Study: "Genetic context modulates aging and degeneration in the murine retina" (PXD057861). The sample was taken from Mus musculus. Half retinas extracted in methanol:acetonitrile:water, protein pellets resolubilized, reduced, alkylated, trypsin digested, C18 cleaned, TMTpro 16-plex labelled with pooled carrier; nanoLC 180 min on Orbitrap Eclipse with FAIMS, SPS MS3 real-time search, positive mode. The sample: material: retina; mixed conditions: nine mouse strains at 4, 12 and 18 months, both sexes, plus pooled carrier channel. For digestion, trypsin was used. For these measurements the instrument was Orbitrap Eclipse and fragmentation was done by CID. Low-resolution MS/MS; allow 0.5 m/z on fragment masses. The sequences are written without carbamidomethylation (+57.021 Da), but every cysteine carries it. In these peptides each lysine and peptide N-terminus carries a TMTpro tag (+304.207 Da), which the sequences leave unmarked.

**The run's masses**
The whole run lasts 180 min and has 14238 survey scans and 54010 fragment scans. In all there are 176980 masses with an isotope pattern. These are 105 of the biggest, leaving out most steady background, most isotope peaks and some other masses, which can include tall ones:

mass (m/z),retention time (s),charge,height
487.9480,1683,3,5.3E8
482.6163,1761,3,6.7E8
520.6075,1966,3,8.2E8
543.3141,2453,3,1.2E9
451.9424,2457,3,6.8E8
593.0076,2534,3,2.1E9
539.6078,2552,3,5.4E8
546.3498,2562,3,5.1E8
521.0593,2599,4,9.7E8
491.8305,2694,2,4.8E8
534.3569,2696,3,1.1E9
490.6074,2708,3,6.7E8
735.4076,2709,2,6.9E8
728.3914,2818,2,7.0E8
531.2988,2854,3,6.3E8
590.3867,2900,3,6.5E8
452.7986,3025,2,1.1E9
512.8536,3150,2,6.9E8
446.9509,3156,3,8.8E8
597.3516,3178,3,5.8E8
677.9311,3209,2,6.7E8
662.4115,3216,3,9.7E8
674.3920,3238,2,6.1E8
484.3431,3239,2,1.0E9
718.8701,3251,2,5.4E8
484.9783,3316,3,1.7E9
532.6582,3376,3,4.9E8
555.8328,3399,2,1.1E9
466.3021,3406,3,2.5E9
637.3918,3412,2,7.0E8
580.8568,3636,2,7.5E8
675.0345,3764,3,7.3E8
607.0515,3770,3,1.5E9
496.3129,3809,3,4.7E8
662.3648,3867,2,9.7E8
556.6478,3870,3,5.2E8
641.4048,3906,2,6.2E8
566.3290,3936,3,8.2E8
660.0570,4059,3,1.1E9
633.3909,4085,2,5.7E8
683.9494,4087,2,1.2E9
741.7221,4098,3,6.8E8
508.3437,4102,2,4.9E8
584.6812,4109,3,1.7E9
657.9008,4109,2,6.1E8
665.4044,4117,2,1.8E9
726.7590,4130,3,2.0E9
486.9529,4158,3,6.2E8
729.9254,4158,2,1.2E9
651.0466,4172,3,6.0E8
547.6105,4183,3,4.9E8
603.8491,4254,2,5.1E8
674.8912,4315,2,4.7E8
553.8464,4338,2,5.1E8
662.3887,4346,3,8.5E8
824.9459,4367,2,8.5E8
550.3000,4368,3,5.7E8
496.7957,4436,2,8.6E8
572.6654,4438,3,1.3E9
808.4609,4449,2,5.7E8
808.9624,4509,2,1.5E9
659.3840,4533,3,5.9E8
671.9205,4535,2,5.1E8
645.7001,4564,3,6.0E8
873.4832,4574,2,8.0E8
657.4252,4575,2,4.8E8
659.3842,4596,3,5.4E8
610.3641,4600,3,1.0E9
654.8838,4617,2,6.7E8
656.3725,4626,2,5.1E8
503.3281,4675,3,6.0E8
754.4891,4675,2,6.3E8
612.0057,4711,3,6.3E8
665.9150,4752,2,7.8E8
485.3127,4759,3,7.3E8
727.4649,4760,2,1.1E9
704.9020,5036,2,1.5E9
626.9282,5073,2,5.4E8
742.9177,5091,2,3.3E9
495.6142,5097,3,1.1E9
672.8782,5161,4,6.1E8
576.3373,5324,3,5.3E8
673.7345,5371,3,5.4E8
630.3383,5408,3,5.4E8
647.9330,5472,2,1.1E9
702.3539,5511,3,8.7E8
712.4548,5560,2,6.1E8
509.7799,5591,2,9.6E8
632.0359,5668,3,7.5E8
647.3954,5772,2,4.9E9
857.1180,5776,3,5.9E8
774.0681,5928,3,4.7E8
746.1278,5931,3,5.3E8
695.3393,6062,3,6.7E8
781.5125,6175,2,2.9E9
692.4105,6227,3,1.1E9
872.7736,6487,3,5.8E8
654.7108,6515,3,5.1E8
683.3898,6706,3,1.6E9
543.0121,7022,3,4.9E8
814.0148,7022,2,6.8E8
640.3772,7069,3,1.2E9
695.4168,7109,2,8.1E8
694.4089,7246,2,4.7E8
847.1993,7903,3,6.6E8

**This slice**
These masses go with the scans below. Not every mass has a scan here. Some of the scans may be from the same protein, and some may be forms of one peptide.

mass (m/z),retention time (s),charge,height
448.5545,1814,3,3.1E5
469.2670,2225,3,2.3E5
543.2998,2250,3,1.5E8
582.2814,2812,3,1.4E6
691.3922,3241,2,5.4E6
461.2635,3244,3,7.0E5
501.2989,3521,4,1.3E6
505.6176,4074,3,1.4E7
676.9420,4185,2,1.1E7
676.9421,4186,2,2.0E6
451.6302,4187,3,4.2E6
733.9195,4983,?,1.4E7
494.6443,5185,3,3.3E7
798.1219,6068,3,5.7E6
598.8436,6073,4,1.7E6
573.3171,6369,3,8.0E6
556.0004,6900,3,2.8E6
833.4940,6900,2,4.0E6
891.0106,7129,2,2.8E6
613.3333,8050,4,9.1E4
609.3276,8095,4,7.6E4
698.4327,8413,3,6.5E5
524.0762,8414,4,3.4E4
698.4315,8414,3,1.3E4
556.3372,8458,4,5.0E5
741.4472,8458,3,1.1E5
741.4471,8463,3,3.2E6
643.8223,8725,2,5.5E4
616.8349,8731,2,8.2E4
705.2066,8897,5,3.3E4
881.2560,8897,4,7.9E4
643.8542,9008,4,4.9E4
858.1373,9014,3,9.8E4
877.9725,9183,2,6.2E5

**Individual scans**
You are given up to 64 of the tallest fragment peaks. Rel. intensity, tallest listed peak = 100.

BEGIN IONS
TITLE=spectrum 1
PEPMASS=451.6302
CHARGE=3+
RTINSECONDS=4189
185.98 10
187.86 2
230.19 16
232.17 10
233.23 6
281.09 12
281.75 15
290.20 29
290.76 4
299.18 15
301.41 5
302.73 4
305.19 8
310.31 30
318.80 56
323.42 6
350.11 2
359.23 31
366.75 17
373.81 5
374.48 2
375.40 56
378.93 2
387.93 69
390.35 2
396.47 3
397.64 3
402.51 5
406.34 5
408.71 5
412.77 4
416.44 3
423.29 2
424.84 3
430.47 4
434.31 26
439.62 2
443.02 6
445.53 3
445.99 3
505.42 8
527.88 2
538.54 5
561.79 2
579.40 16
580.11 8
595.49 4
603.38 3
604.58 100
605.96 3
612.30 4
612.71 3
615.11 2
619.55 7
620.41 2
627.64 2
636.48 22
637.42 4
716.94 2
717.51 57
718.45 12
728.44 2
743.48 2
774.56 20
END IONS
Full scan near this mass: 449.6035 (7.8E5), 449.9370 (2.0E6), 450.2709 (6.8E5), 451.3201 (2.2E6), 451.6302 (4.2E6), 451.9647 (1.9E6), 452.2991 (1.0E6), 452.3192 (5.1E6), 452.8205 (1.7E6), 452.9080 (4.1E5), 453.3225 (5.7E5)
ID: SLVLGQK
Conf.: fairly high, 90%
Assignments: b3 at 604.58, b5(2+) at 387.93, b4 at 717.51, y3(2+) at 318.80, y4(2+) at 375.40, b4(2+) at 359.23, y2(2+) at 290.20, y1-NH3 at 434.31, y3 at 636.48, b5 at 774.56, y2 at 579.40, b4 isotope at 718.45, b2 at 505.42, y3 isotope at 637.42, y5(2+) at 424.84

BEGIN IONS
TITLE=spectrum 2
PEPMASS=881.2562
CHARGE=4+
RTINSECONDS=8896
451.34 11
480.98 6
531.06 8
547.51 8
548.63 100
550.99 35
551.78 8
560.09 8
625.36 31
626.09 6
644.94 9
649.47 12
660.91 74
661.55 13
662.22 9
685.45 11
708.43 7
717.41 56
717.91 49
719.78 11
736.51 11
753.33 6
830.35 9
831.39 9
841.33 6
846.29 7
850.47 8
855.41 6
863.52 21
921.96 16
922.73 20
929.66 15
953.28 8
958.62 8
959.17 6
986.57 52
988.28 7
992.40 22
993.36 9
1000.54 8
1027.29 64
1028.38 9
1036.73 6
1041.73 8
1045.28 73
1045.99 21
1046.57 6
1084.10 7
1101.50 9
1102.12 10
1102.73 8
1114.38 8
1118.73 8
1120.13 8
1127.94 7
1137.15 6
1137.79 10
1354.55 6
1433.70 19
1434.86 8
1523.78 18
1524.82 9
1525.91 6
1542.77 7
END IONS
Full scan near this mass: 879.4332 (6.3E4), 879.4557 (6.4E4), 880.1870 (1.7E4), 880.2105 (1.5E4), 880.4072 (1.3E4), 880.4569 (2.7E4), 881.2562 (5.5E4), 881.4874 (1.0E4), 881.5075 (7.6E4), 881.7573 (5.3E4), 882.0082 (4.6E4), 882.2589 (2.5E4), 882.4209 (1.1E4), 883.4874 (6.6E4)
ID: ILLSQTTGMAIPLQASSLDDISLLSTPK
Conf.: fairly high, 90%
Assignments: b10(2+) at 660.91, y17(2+) at 1045.28, b11(2+) at 717.41, b9(2+) at 625.36, b15(2+) at 921.96, y3 at 649.47, y1 at 451.34, y4 at 736.51, y18(2+) at 1102.12, b8(2+) at 560.09, b8 at 1118.73, b19-H2O(2+) at 1114.38, y19(2+) at 1137.15

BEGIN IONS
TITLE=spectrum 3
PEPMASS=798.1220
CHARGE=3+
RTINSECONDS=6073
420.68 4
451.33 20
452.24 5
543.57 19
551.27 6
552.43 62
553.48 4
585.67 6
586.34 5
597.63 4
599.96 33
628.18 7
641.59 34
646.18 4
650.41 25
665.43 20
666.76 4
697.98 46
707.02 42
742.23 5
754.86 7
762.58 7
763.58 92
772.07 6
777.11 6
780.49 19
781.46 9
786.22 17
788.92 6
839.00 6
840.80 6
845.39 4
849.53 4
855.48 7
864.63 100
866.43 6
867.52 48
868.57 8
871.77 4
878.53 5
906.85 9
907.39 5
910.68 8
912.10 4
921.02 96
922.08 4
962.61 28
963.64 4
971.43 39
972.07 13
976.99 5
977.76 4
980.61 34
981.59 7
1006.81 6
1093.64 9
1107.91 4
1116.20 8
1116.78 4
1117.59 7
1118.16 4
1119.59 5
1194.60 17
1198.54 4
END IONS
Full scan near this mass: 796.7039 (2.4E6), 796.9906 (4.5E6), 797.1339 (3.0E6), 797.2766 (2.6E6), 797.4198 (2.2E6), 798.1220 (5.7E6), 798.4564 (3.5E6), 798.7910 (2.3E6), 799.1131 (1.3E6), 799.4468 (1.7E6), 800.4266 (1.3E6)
ID: NGGLGHMNITLLSDITK
Conf.: high, 99%
Assignments: b14(2+) at 864.63, b15(2+) at 921.02, b12(2+) at 763.58, y2 at 552.43, y5 at 867.52, b11-H2O(2+) at 697.98, b11(2+) at 707.02, b7 or b16(2+) at 971.43, b10-H2O(2+) at 641.59, y6 at 980.61, b9(2+) at 599.96, y6-H2O or b16-H2O(2+) at 962.61, b10(2+) at 650.41, y3 at 665.43, y1 at 451.33, b8(2+) at 543.57, y4 at 780.49, y8 at 1194.60, y7 at 1093.64, y4 isotope at 781.46, y5 isotope at 868.57, y6 isotope at 981.59, y11(2+) at 777.11, y1 isotope at 452.24, y2 isotope at 553.48, y12(2+) at 845.39, b9 at 1198.54, y5-H2O at 849.53

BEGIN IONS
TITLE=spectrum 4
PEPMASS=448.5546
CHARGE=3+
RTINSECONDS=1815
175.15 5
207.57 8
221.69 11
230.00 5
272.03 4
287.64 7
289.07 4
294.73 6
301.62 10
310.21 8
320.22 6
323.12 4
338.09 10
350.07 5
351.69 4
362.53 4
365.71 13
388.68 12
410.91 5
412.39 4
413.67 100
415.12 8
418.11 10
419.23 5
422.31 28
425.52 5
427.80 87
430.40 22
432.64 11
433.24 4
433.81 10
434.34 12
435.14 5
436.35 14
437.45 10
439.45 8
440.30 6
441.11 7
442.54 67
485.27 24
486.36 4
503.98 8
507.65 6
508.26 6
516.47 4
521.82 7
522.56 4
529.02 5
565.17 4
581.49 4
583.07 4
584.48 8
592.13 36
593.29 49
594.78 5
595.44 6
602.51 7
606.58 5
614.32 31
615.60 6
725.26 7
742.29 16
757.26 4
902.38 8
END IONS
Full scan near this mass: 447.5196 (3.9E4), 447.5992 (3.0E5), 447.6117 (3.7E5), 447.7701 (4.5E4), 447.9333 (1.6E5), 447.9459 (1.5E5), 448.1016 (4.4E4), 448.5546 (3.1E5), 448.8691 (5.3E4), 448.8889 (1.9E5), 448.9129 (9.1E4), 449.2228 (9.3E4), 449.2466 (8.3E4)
ID: HCQEFYR
Conf.: high, 99%
Assignments: y4 at 614.32, y3 at 485.27, b4(2+) at 430.40, y5 at 742.29, b3(2+) at 365.71, b1(2+) at 221.69, y2 at 338.09, b2(2+) at 301.62, b5(2+) at 503.98, y6 at 902.38, b2 at 602.51, y2-H2O at 320.22, y1 at 175.15, y3 isotope at 486.36

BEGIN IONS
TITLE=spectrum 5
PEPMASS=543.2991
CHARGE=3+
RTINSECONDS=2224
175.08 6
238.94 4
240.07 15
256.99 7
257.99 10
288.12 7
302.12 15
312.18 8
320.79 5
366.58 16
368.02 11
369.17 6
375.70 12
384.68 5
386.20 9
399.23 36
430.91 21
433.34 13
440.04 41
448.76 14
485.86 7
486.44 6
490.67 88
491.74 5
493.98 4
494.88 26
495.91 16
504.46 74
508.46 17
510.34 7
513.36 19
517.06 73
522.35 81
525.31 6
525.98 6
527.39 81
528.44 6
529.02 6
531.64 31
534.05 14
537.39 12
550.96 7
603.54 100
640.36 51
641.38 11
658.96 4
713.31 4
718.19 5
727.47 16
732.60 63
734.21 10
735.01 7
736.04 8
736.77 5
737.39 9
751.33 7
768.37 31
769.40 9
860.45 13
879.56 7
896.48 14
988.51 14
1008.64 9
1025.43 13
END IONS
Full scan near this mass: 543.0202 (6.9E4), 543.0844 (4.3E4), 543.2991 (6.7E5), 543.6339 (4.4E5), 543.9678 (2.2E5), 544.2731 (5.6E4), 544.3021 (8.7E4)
ID: QAVEQQIQSHR
Conf.: high, 99%
Assignments: b3 at 603.54, y4 at 527.39, b2 at 504.46, b4 at 732.60, y5 at 640.36, y3 at 399.23, y6 at 768.37, b6(2+) at 494.88, b5(2+) at 430.91, y8(2+) at 513.36, b10(2+) at 727.47, y7 at 896.48, b6 at 988.51, y7(2+) at 448.76, y8 at 1025.43, b1 at 433.34, b5 at 860.45, parent-H2O(3+) at 537.39, y9(3+) or y6-H2O(2+) at 375.70, y5 isotope at 641.38, y6 isotope at 769.40, y2 at 312.18, y4-NH3 at 510.34, y6(3+) at 256.99, b6-H2O(2+) at 485.86, y1 at 175.08, y4 isotope at 528.44, y6(2+) at 384.68, y5(2+) at 320.79, b9(2+) at 658.96

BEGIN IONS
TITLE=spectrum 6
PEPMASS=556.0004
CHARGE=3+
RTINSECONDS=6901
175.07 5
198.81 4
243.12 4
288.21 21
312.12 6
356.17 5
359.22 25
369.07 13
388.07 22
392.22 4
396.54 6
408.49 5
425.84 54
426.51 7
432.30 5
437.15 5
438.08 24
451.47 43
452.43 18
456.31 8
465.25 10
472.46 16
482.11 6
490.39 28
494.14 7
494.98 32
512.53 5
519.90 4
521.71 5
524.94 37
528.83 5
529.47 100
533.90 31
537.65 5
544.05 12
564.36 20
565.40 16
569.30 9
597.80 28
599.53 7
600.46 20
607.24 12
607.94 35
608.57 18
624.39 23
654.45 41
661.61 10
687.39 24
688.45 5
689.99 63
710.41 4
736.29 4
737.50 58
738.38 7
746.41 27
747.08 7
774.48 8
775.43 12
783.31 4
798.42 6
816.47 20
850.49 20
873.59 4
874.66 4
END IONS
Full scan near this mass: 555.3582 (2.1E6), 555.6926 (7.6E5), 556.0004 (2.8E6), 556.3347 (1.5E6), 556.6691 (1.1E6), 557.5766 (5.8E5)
ID: YGVLLESAGIALR
Conf.: high, 99%
Assignments: y5 at 529.47, b11(2+) at 689.99, b4 at 737.50, b5(2+) at 425.84, b10(2+) at 654.45, b7-H2O(2+) at 524.94, b7(2+) at 533.90, b6(2+) at 490.39, b9(2+) at 597.80, b12(2+) at 746.41, y3 at 359.22, y7 at 687.39, b3 at 624.39, y2 at 288.21, y8 at 816.47, b5 at 850.49, y4 at 472.46, y9(2+) at 465.25, b8(2+) at 569.30, b4 isotope at 738.38, y8-H2O at 798.42, y1 at 175.07, y7 isotope at 688.45

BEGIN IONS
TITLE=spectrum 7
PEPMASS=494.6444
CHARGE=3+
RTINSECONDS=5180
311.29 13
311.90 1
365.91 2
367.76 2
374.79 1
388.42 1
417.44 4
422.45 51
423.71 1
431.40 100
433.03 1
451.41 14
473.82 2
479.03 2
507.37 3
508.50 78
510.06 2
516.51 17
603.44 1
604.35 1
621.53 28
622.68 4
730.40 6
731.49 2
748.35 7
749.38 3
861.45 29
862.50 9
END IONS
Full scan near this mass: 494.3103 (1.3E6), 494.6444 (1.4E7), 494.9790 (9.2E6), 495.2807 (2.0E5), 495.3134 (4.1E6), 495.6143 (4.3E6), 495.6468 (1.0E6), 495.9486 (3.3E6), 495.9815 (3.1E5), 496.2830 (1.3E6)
ID: unidentified

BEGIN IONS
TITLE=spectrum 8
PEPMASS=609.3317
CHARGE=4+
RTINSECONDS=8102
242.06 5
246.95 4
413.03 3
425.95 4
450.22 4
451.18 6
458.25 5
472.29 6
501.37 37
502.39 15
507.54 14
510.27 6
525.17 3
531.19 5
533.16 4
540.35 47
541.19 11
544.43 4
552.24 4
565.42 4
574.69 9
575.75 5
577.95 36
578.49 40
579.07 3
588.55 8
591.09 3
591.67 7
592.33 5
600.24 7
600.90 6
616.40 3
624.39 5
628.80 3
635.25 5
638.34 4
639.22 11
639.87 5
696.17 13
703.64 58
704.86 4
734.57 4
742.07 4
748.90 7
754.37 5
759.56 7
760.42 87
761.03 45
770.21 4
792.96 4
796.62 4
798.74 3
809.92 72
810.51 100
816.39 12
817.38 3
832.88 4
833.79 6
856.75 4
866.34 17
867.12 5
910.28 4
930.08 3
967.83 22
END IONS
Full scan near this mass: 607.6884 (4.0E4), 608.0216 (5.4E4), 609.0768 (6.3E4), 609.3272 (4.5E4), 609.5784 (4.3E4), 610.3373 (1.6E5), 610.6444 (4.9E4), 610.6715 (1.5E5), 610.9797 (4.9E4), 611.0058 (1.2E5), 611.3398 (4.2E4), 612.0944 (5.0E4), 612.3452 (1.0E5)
ID: LFNLVHQAYEVLSDPQTR
Conf.: high, 99%
Assignments: b10(2+) at 760.42, b11(2+) at 809.92, y6 or y12(2+) at 703.64, y4 at 501.37, b14(2+) at 967.83, b12(2+) at 866.34, y4 isotope at 502.39, b9(2+) at 696.17, y7 at 816.39, y11(2+) at 639.87, b2 at 565.42, y7 isotope at 817.38, y5 at 616.40

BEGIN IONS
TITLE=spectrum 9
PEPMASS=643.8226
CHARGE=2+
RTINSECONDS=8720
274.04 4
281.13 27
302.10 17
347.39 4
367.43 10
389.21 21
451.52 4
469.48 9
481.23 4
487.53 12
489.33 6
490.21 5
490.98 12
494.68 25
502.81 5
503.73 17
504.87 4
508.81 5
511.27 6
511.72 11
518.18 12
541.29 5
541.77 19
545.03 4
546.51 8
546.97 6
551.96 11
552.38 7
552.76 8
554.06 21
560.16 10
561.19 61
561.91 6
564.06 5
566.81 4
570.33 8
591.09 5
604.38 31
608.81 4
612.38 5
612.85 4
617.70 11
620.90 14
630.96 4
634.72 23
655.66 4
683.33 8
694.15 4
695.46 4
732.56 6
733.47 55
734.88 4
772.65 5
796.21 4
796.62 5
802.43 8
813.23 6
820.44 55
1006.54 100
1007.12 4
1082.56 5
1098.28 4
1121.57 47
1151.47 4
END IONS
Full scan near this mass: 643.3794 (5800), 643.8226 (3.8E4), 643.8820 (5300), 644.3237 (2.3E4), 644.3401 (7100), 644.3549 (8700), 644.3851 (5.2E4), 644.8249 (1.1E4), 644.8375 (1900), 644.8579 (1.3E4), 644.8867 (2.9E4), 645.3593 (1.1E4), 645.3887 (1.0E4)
ID: WLESWDF
Conf.: high, 99%
Assignments: b5 at 1006.54, b4 at 820.44, b3 at 733.47, b6 at 1121.57, b2 at 604.38, y2 at 281.13, parent-H2O(2+) at 634.72, y5 at 683.33, b4-H2O at 802.43

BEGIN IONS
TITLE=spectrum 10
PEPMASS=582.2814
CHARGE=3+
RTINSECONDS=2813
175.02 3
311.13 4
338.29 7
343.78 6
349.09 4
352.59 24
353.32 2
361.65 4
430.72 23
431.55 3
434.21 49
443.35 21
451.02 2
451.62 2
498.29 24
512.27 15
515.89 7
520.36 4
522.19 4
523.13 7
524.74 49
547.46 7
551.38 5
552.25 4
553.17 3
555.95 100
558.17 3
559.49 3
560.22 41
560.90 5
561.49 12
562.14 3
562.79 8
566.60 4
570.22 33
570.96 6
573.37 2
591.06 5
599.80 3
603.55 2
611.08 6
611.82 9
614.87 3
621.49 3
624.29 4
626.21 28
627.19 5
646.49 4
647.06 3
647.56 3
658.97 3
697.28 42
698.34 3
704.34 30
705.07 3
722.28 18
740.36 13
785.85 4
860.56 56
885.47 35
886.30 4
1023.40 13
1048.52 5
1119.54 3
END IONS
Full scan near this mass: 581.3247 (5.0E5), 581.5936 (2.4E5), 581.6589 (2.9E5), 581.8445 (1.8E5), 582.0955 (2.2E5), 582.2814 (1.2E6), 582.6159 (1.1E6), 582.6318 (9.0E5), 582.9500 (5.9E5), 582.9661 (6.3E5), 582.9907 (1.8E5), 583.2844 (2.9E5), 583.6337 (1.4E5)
ID: SQTTYYAQCYR
Conf.: high, 99%
Assignments: y6 at 860.56, b5-H2O(2+) at 434.21, b6(2+) at 524.74, y5 at 697.28, b7(2+) at 560.22, b5 at 885.47, b9(2+) or b4-H2O at 704.34, y4 at 626.21, y3 at 498.29, y6(2+) at 430.72, b5(2+) at 443.35, b4 at 722.28, y7(2+) at 512.27, y7 at 1023.40, y8(2+) at 562.79, y2 at 338.29, y4 isotope at 627.19, b6 at 1048.52, b2 at 520.36, y5(2+) at 349.09, b8(2+) at 624.29, b5 isotope at 886.30, b10(2+) at 785.85, y5 isotope at 698.34, b7 at 1119.54, y1 at 175.02, b3 at 621.49

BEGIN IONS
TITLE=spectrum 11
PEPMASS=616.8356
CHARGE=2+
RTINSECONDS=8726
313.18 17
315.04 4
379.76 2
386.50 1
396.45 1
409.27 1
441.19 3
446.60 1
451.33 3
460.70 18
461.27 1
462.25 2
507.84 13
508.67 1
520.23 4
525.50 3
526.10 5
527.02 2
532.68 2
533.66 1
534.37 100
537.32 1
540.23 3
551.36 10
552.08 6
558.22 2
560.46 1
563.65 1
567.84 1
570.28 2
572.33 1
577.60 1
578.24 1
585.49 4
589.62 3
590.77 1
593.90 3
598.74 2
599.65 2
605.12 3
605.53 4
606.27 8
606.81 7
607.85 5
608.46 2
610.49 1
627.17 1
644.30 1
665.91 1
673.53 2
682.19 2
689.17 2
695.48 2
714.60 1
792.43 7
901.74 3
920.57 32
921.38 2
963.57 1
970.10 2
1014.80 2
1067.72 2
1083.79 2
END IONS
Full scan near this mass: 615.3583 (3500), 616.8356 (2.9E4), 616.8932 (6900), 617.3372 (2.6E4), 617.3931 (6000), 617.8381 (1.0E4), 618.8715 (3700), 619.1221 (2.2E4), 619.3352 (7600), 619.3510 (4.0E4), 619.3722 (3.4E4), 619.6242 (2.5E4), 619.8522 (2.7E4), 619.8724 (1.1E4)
ID: STIWQFF
Conf.: fairly high, 90%
Assignments: b5 at 920.57, y2 at 313.18, b3 at 606.27, b4 at 792.43, y3 at 441.19, b5 isotope at 921.38

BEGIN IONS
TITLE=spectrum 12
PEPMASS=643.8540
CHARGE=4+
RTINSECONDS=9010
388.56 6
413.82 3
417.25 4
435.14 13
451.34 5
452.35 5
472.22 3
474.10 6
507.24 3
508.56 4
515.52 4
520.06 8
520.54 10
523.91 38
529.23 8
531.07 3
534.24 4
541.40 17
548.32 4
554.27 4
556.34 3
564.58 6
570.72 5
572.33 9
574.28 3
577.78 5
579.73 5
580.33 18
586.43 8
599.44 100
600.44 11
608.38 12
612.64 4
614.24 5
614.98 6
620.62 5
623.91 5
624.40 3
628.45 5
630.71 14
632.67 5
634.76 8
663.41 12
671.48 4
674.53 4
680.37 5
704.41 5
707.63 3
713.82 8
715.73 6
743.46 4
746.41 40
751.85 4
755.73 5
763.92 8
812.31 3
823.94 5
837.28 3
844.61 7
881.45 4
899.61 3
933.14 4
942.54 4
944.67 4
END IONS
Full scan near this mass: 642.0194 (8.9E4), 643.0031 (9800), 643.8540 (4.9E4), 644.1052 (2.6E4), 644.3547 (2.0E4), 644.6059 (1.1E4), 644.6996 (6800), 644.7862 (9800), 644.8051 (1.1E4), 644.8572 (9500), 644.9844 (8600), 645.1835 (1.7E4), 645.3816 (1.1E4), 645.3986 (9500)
ID: SLSALGNVISALAEGSTYVPYR
Conf.: fairly high, 90%
Assignments: b8(2+) at 523.91, b9(2+) at 580.33, y3 at 435.14, b4 at 663.41, y4 at 534.24, y8 at 942.54

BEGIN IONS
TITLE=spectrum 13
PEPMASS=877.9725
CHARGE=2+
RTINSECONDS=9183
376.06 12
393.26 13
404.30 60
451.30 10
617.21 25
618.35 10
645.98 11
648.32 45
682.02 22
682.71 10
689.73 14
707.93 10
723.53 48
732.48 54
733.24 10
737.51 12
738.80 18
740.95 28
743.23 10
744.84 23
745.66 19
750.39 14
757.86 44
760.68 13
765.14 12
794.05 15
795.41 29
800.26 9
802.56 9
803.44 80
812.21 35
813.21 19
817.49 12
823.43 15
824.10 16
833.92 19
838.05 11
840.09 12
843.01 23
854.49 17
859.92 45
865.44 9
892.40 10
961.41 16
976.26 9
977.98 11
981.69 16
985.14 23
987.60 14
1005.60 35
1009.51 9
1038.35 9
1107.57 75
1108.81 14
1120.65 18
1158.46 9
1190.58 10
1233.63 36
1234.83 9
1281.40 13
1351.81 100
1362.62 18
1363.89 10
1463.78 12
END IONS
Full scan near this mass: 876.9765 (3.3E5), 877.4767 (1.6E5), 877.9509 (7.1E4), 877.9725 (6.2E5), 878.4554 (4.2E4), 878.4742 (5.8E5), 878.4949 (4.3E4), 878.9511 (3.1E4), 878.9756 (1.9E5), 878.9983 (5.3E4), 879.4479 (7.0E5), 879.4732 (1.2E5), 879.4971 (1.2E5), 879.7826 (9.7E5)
ID: VPFPFLDIETCI
Conf.: high, 99%
Assignments: y11 at 1351.81, y9 at 1107.57, b1 at 404.30, b3 at 648.32, b8 at 1233.63, b6 at 1005.60, b9 at 1362.62, b7 at 1120.65, y6 at 750.39, b6-H2O at 987.60, y3 at 393.26, b10 at 1463.78, b5 at 892.40

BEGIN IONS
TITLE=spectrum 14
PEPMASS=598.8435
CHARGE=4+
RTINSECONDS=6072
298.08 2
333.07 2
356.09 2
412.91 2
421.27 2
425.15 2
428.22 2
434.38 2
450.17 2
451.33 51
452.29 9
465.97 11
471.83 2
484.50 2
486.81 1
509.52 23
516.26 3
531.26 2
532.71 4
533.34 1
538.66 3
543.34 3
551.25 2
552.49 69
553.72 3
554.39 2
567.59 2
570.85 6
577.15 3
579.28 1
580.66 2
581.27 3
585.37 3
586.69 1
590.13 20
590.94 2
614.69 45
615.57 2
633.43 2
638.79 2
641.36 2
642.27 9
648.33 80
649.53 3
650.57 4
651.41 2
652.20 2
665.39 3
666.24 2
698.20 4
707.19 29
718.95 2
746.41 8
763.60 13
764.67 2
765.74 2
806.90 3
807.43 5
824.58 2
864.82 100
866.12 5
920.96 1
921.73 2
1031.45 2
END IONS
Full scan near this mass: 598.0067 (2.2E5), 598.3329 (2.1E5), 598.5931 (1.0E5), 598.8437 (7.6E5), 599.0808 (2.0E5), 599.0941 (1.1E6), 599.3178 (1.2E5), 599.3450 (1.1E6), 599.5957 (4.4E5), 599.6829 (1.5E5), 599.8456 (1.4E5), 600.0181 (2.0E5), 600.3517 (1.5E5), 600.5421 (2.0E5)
The same neutral mass as scan 3, in a different charge state and at about the same time. The peaks in common include that scan's b8(2+), b10(2+), b11(2+), b12(2+), b14(2+), y1, y2 and y3.
ID: NGGLGHMNITLLSDITK
Conf.: high, 99%
Assignments: b14(2+) at 864.82, y3-NH3 or b16(3+) at 648.33, y2 at 552.49, y1 at 451.33, b11(2+) at 707.19, b12(2+) at 763.60, y1 isotope at 452.29, b10(2+) at 650.57, y3 at 665.39, b13(2+) at 806.90, b3-NH3 at 516.26, b8(2+) at 543.34, y3 isotope at 666.24

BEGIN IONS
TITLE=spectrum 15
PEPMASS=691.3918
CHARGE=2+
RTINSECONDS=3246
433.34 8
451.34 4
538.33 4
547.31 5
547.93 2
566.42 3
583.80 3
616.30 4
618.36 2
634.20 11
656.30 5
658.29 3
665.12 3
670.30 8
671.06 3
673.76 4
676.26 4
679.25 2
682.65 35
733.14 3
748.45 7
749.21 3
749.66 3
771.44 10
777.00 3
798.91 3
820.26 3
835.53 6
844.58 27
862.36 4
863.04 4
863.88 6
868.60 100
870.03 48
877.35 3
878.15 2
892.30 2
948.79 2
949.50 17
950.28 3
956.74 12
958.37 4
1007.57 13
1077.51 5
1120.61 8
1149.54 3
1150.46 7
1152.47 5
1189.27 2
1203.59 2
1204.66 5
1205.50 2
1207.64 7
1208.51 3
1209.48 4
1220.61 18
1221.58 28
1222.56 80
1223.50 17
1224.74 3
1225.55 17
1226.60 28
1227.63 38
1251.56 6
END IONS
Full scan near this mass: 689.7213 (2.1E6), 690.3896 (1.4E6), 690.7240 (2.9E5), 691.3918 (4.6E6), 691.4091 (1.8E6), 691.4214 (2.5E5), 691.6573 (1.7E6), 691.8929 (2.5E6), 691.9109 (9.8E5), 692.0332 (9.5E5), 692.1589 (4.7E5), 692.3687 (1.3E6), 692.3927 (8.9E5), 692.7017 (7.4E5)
ID: QNSPIYISR
Conf.: high, 99%
Assignments: parent-H2O(2+) at 682.65, b5 at 844.58, y8 at 949.50, b6 at 1007.57, b1 at 433.34, b7 at 1120.61, y6 at 748.45, b8 at 1207.64, y7 at 835.53, b2 at 547.31, b3-H2O at 616.30, y4 at 538.33, b8 isotope at 1208.51

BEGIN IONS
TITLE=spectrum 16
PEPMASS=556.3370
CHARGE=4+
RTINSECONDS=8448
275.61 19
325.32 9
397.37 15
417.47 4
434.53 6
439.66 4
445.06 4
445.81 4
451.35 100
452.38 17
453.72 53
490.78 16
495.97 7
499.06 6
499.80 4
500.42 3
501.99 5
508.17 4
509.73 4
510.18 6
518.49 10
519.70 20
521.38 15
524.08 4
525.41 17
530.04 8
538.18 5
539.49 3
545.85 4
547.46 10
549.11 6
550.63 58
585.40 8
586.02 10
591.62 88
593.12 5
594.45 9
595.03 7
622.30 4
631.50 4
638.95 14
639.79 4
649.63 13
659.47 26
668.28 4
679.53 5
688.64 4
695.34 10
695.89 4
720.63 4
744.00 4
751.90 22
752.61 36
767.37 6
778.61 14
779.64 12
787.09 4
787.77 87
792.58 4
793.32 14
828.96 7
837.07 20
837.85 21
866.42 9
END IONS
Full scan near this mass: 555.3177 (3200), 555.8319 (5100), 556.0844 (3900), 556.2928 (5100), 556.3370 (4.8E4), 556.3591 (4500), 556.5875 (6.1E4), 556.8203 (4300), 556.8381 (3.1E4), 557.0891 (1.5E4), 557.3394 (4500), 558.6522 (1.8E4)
ID: ETSGNLEQLLLAVVK
Conf.: high, 99%
Assignments: y1 at 451.35, b12(2+) at 787.77, y2 at 550.63, b11(2+) at 751.90, b13(2+) at 837.07, y1 isotope at 452.38, b9(2+) at 638.95, b5 at 793.32, b12-H2O(2+) at 778.61, y3 at 649.63, b10(2+) at 695.34, b7(2+) at 518.49, y8(2+) or a3 at 594.45, y3(2+) at 325.32, b4 at 679.53, b3 at 622.30, y3-H2O at 631.50, y4 at 720.63

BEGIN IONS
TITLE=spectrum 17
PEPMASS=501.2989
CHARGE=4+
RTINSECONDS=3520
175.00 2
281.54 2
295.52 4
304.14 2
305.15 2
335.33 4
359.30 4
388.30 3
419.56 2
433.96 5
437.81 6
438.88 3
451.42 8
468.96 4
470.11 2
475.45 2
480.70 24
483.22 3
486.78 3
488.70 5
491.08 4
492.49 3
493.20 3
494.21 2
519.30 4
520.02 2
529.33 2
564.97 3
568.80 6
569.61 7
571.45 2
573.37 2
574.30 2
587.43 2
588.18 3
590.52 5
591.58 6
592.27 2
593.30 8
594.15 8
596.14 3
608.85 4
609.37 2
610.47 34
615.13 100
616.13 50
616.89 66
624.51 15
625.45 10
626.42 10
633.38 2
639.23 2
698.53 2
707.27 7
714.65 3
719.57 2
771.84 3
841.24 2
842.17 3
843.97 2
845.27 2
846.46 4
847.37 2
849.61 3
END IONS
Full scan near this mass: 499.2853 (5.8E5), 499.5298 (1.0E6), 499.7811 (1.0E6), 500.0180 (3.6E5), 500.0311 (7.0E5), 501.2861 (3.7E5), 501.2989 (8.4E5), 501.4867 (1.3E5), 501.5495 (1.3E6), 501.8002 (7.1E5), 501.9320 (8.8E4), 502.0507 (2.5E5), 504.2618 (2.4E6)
ID: REFEVYGPIKR
Conf.: high, 99%
Assignments: b10(3+) at 610.47, y8-H2O(2+) at 624.51, b7(2+) at 593.30, y5(2+) at 437.81, y6(2+) at 519.30, b6(2+) at 564.97, b2-NH3 at 573.37

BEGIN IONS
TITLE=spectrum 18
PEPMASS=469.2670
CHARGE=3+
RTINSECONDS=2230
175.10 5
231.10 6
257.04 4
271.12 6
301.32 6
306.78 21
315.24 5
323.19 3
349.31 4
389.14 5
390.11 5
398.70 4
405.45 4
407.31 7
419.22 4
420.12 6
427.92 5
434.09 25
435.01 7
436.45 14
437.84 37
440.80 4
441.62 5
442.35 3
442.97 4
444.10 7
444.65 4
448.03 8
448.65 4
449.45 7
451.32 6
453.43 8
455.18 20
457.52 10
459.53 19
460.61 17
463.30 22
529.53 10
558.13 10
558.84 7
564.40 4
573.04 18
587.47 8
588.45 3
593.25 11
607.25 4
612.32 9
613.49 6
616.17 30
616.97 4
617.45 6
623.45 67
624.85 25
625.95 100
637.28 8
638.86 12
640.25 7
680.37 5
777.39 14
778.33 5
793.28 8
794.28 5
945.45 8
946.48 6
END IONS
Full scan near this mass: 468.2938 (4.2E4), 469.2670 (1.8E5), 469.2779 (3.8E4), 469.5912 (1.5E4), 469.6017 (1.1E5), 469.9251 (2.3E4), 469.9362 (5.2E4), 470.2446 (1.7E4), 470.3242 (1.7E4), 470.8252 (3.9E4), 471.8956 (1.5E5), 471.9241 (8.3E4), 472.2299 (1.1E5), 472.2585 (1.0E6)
ID: RPAPSPFSSR
Conf.: high, 99%
Assignments: b9(2+) at 616.17, parent-H2O(3+) at 463.30, b8(2+) at 573.04, y7 at 777.39, y5 at 593.25, b2 at 558.13, b7(2+) at 529.53, b3-NH3 at 612.32, y9 at 945.45, b5(2+) at 407.31, y9 isotope at 946.48, y7(2+) at 389.14, y6 at 680.37, y7 isotope at 778.33

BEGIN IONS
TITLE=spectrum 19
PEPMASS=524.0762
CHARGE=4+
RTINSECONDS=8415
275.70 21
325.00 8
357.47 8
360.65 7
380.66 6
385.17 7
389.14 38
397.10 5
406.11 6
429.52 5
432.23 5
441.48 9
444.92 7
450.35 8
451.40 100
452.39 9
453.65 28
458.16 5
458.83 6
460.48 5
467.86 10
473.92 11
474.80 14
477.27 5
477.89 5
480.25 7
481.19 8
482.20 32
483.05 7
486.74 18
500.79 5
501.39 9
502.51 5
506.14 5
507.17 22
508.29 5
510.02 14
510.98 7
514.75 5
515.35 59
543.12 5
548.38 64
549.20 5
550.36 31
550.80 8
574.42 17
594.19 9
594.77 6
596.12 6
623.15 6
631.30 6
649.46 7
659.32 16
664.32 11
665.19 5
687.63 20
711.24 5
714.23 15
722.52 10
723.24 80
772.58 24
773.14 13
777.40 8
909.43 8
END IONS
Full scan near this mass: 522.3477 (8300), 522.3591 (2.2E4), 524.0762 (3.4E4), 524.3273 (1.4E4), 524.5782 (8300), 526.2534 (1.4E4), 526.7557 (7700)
Compared with scan 16, the neutral mass is about 129.04 Da lighter. The peaks in common include scan 16's y1 and y3. Moved by the same mass, divided by the ion's charge: that scan's b5 to 664.32 (b4 here), b9(2+) to 574.42 (b8(2+) here), b11(2+) to 687.63 (b10(2+) here), b12(2+) to 723.24 (b11(2+) here).
ID: TSGNLEQLLLAVVK
Conf.: high, 99%
Assignments: y1 at 451.40, b11(2+) at 723.24, y2 or b3 at 550.36, y11(2+) or b12(2+) at 772.58, y2(2+) or b3(2+) at 275.70, b10(2+) at 687.63, b8(2+) at 574.42, y9(2+) at 659.32, b4 at 664.32, y6(2+) at 473.92, y1 isotope at 452.39, b5 at 777.40, y3 at 649.46, b4 isotope at 665.19

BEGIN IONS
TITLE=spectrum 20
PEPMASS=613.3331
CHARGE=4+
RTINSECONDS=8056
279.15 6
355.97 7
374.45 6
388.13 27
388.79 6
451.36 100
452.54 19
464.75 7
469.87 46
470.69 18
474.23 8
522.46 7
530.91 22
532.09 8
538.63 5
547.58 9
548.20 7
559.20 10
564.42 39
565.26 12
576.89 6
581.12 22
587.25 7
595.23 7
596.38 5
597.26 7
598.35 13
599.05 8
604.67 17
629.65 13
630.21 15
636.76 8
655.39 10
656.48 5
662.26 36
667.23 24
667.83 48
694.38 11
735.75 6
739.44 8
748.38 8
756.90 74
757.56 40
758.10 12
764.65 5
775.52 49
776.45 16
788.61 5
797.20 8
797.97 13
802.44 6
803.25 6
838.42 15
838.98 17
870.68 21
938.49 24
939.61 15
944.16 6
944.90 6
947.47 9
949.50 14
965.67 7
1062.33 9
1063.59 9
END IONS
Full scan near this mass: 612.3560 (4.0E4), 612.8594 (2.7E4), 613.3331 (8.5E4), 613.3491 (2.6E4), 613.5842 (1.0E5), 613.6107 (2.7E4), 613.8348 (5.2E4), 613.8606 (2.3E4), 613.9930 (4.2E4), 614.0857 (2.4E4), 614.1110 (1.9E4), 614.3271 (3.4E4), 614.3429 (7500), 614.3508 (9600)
ID: GGENIYPAELEDFFLK
Conf.: fairly high, 90%
Assignments: y1 at 451.36, y10(2+) at 756.90, b5 at 775.52, b6(2+) at 469.87, y2 at 564.42, b4 at 662.26, b6 at 938.49, b13(2+) at 870.68, y1 isotope at 452.54, b5 isotope at 776.45, y11(2+) at 838.42, b6 isotope at 939.61, y2 isotope at 565.26, b12(2+) at 797.20, b11(2+) at 739.44, b3 at 548.20, b14(2+) at 944.16

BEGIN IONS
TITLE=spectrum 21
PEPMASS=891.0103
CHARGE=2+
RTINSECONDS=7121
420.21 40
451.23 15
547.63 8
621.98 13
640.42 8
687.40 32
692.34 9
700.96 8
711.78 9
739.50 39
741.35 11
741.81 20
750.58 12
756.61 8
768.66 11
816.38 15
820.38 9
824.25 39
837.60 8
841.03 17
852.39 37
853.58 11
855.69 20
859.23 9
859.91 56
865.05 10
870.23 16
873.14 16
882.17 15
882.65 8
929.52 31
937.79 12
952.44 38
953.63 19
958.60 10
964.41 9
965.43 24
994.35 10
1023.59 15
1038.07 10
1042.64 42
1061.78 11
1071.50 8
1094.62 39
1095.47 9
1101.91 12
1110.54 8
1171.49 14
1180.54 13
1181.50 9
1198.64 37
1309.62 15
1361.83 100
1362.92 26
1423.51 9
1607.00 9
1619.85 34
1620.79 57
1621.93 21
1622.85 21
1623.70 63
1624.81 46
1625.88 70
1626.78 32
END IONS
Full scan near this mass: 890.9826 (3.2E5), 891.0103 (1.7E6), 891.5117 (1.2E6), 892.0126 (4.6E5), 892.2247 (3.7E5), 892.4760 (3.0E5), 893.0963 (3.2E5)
Against scan 6, the neutral mass is about 115.03 Da heavier. The peaks in common include that scan's y7 and y8. Moved by the same mass: that scan's b3 to 739.50 (b4 here), b4 to 852.39 (b5 here), b5 to 965.43 (b6 here).
ID: DYGVLLESAGIALR
Conf.: high, 99%
Assignments: y13 at 1361.83, y10 at 1042.64, b1 at 420.21, b4 at 739.50, b7 at 1094.62, b5 at 852.39, y12 at 1198.64, y7 at 687.40, y9 at 929.52, y13 isotope at 1362.92, b6 at 965.43, parent-H2O(2+) at 882.17, y8 at 816.38, b10 at 1309.62, b5 isotope at 853.58, b13 at 1607.00, b7 isotope at 1095.47, b3 at 640.42

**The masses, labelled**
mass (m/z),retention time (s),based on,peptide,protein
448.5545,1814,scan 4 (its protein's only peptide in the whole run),HCQEFYR,Card19 (rests on one peptide)
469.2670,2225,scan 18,RPAPSPFSSR,Atg2b
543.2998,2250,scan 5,QAVEQQIQSHR,Kif5b
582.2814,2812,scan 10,SQTTYYAQCYR,Sh3glb2
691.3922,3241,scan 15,QNSPIYISR,Lin7a (or a close relative)
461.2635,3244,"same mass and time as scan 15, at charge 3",QNSPIYISR,Lin7a (or a close relative)
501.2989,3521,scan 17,REFEVYGPIKR,Snrnp70
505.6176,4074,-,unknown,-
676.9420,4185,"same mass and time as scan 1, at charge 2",SLVLGQK,Macroh2a2 (or a close relative)
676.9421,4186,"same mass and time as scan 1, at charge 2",SLVLGQK,Macroh2a2 (or a close relative)
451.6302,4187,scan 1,SLVLGQK,Macroh2a2 (or a close relative)
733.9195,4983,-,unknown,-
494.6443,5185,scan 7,unknown,-
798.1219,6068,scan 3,NGGLGHMNITLLSDITK,Prdx3
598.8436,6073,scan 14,NGGLGHMNITLLSDITK,Prdx3
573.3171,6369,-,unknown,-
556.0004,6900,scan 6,YGVLLESAGIALR,Prdx3
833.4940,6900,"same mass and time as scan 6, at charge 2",YGVLLESAGIALR,Prdx3
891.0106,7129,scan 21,DYGVLLESAGIALR,Prdx3
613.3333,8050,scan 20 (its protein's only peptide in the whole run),GGENIYPAELEDFFLK,Acsf2 (rests on one peptide)
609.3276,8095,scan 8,LFNLVHQAYEVLSDPQTR,Dnajc11
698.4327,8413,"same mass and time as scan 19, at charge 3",TSGNLEQLLLAVVK,Anxa5
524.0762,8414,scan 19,TSGNLEQLLLAVVK,Anxa5
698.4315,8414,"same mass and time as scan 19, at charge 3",TSGNLEQLLLAVVK,Anxa5
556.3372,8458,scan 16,ETSGNLEQLLLAVVK,Anxa5
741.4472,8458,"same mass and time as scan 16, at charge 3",ETSGNLEQLLLAVVK,Anxa5
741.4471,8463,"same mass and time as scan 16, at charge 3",ETSGNLEQLLLAVVK,Anxa5
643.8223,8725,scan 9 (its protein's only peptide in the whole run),WLESWDF,Pomt2 (rests on one peptide)
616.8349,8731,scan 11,STIWQFF,Mapk8ip3
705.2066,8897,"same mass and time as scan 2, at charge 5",ILLSQTTGMAIPLQASSLDDISLLSTPK,Tpr
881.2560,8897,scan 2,ILLSQTTGMAIPLQASSLDDISLLSTPK,Tpr
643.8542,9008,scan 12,SLSALGNVISALAEGSTYVPYR,Kif5b
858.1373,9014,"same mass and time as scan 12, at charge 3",SLSALGNVISALAEGSTYVPYR,Kif5b
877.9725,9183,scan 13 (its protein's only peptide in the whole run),VPFPFLDIETCI,Slc1a2 (rests on one peptide)

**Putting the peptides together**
- Scans 3, 6, 14 and 21: 3 peptides of Thioredoxin-dependent peroxide reductase, mitochondrial (Prdx3, P20108). These scans cover residues 151-167 and 172-185 of its 257 residues.
- Scans 5 and 12: 2 peptides of Kinesin-1 heavy chain (Kif5b, Q61768). These scans cover residues 257-278 and 699-709 of its 963 residues.
- Scans 16 and 19: 2 peptides of Annexin A5 (Anxa5, P48036). These scans cover residues 226-240 of its 319 residues.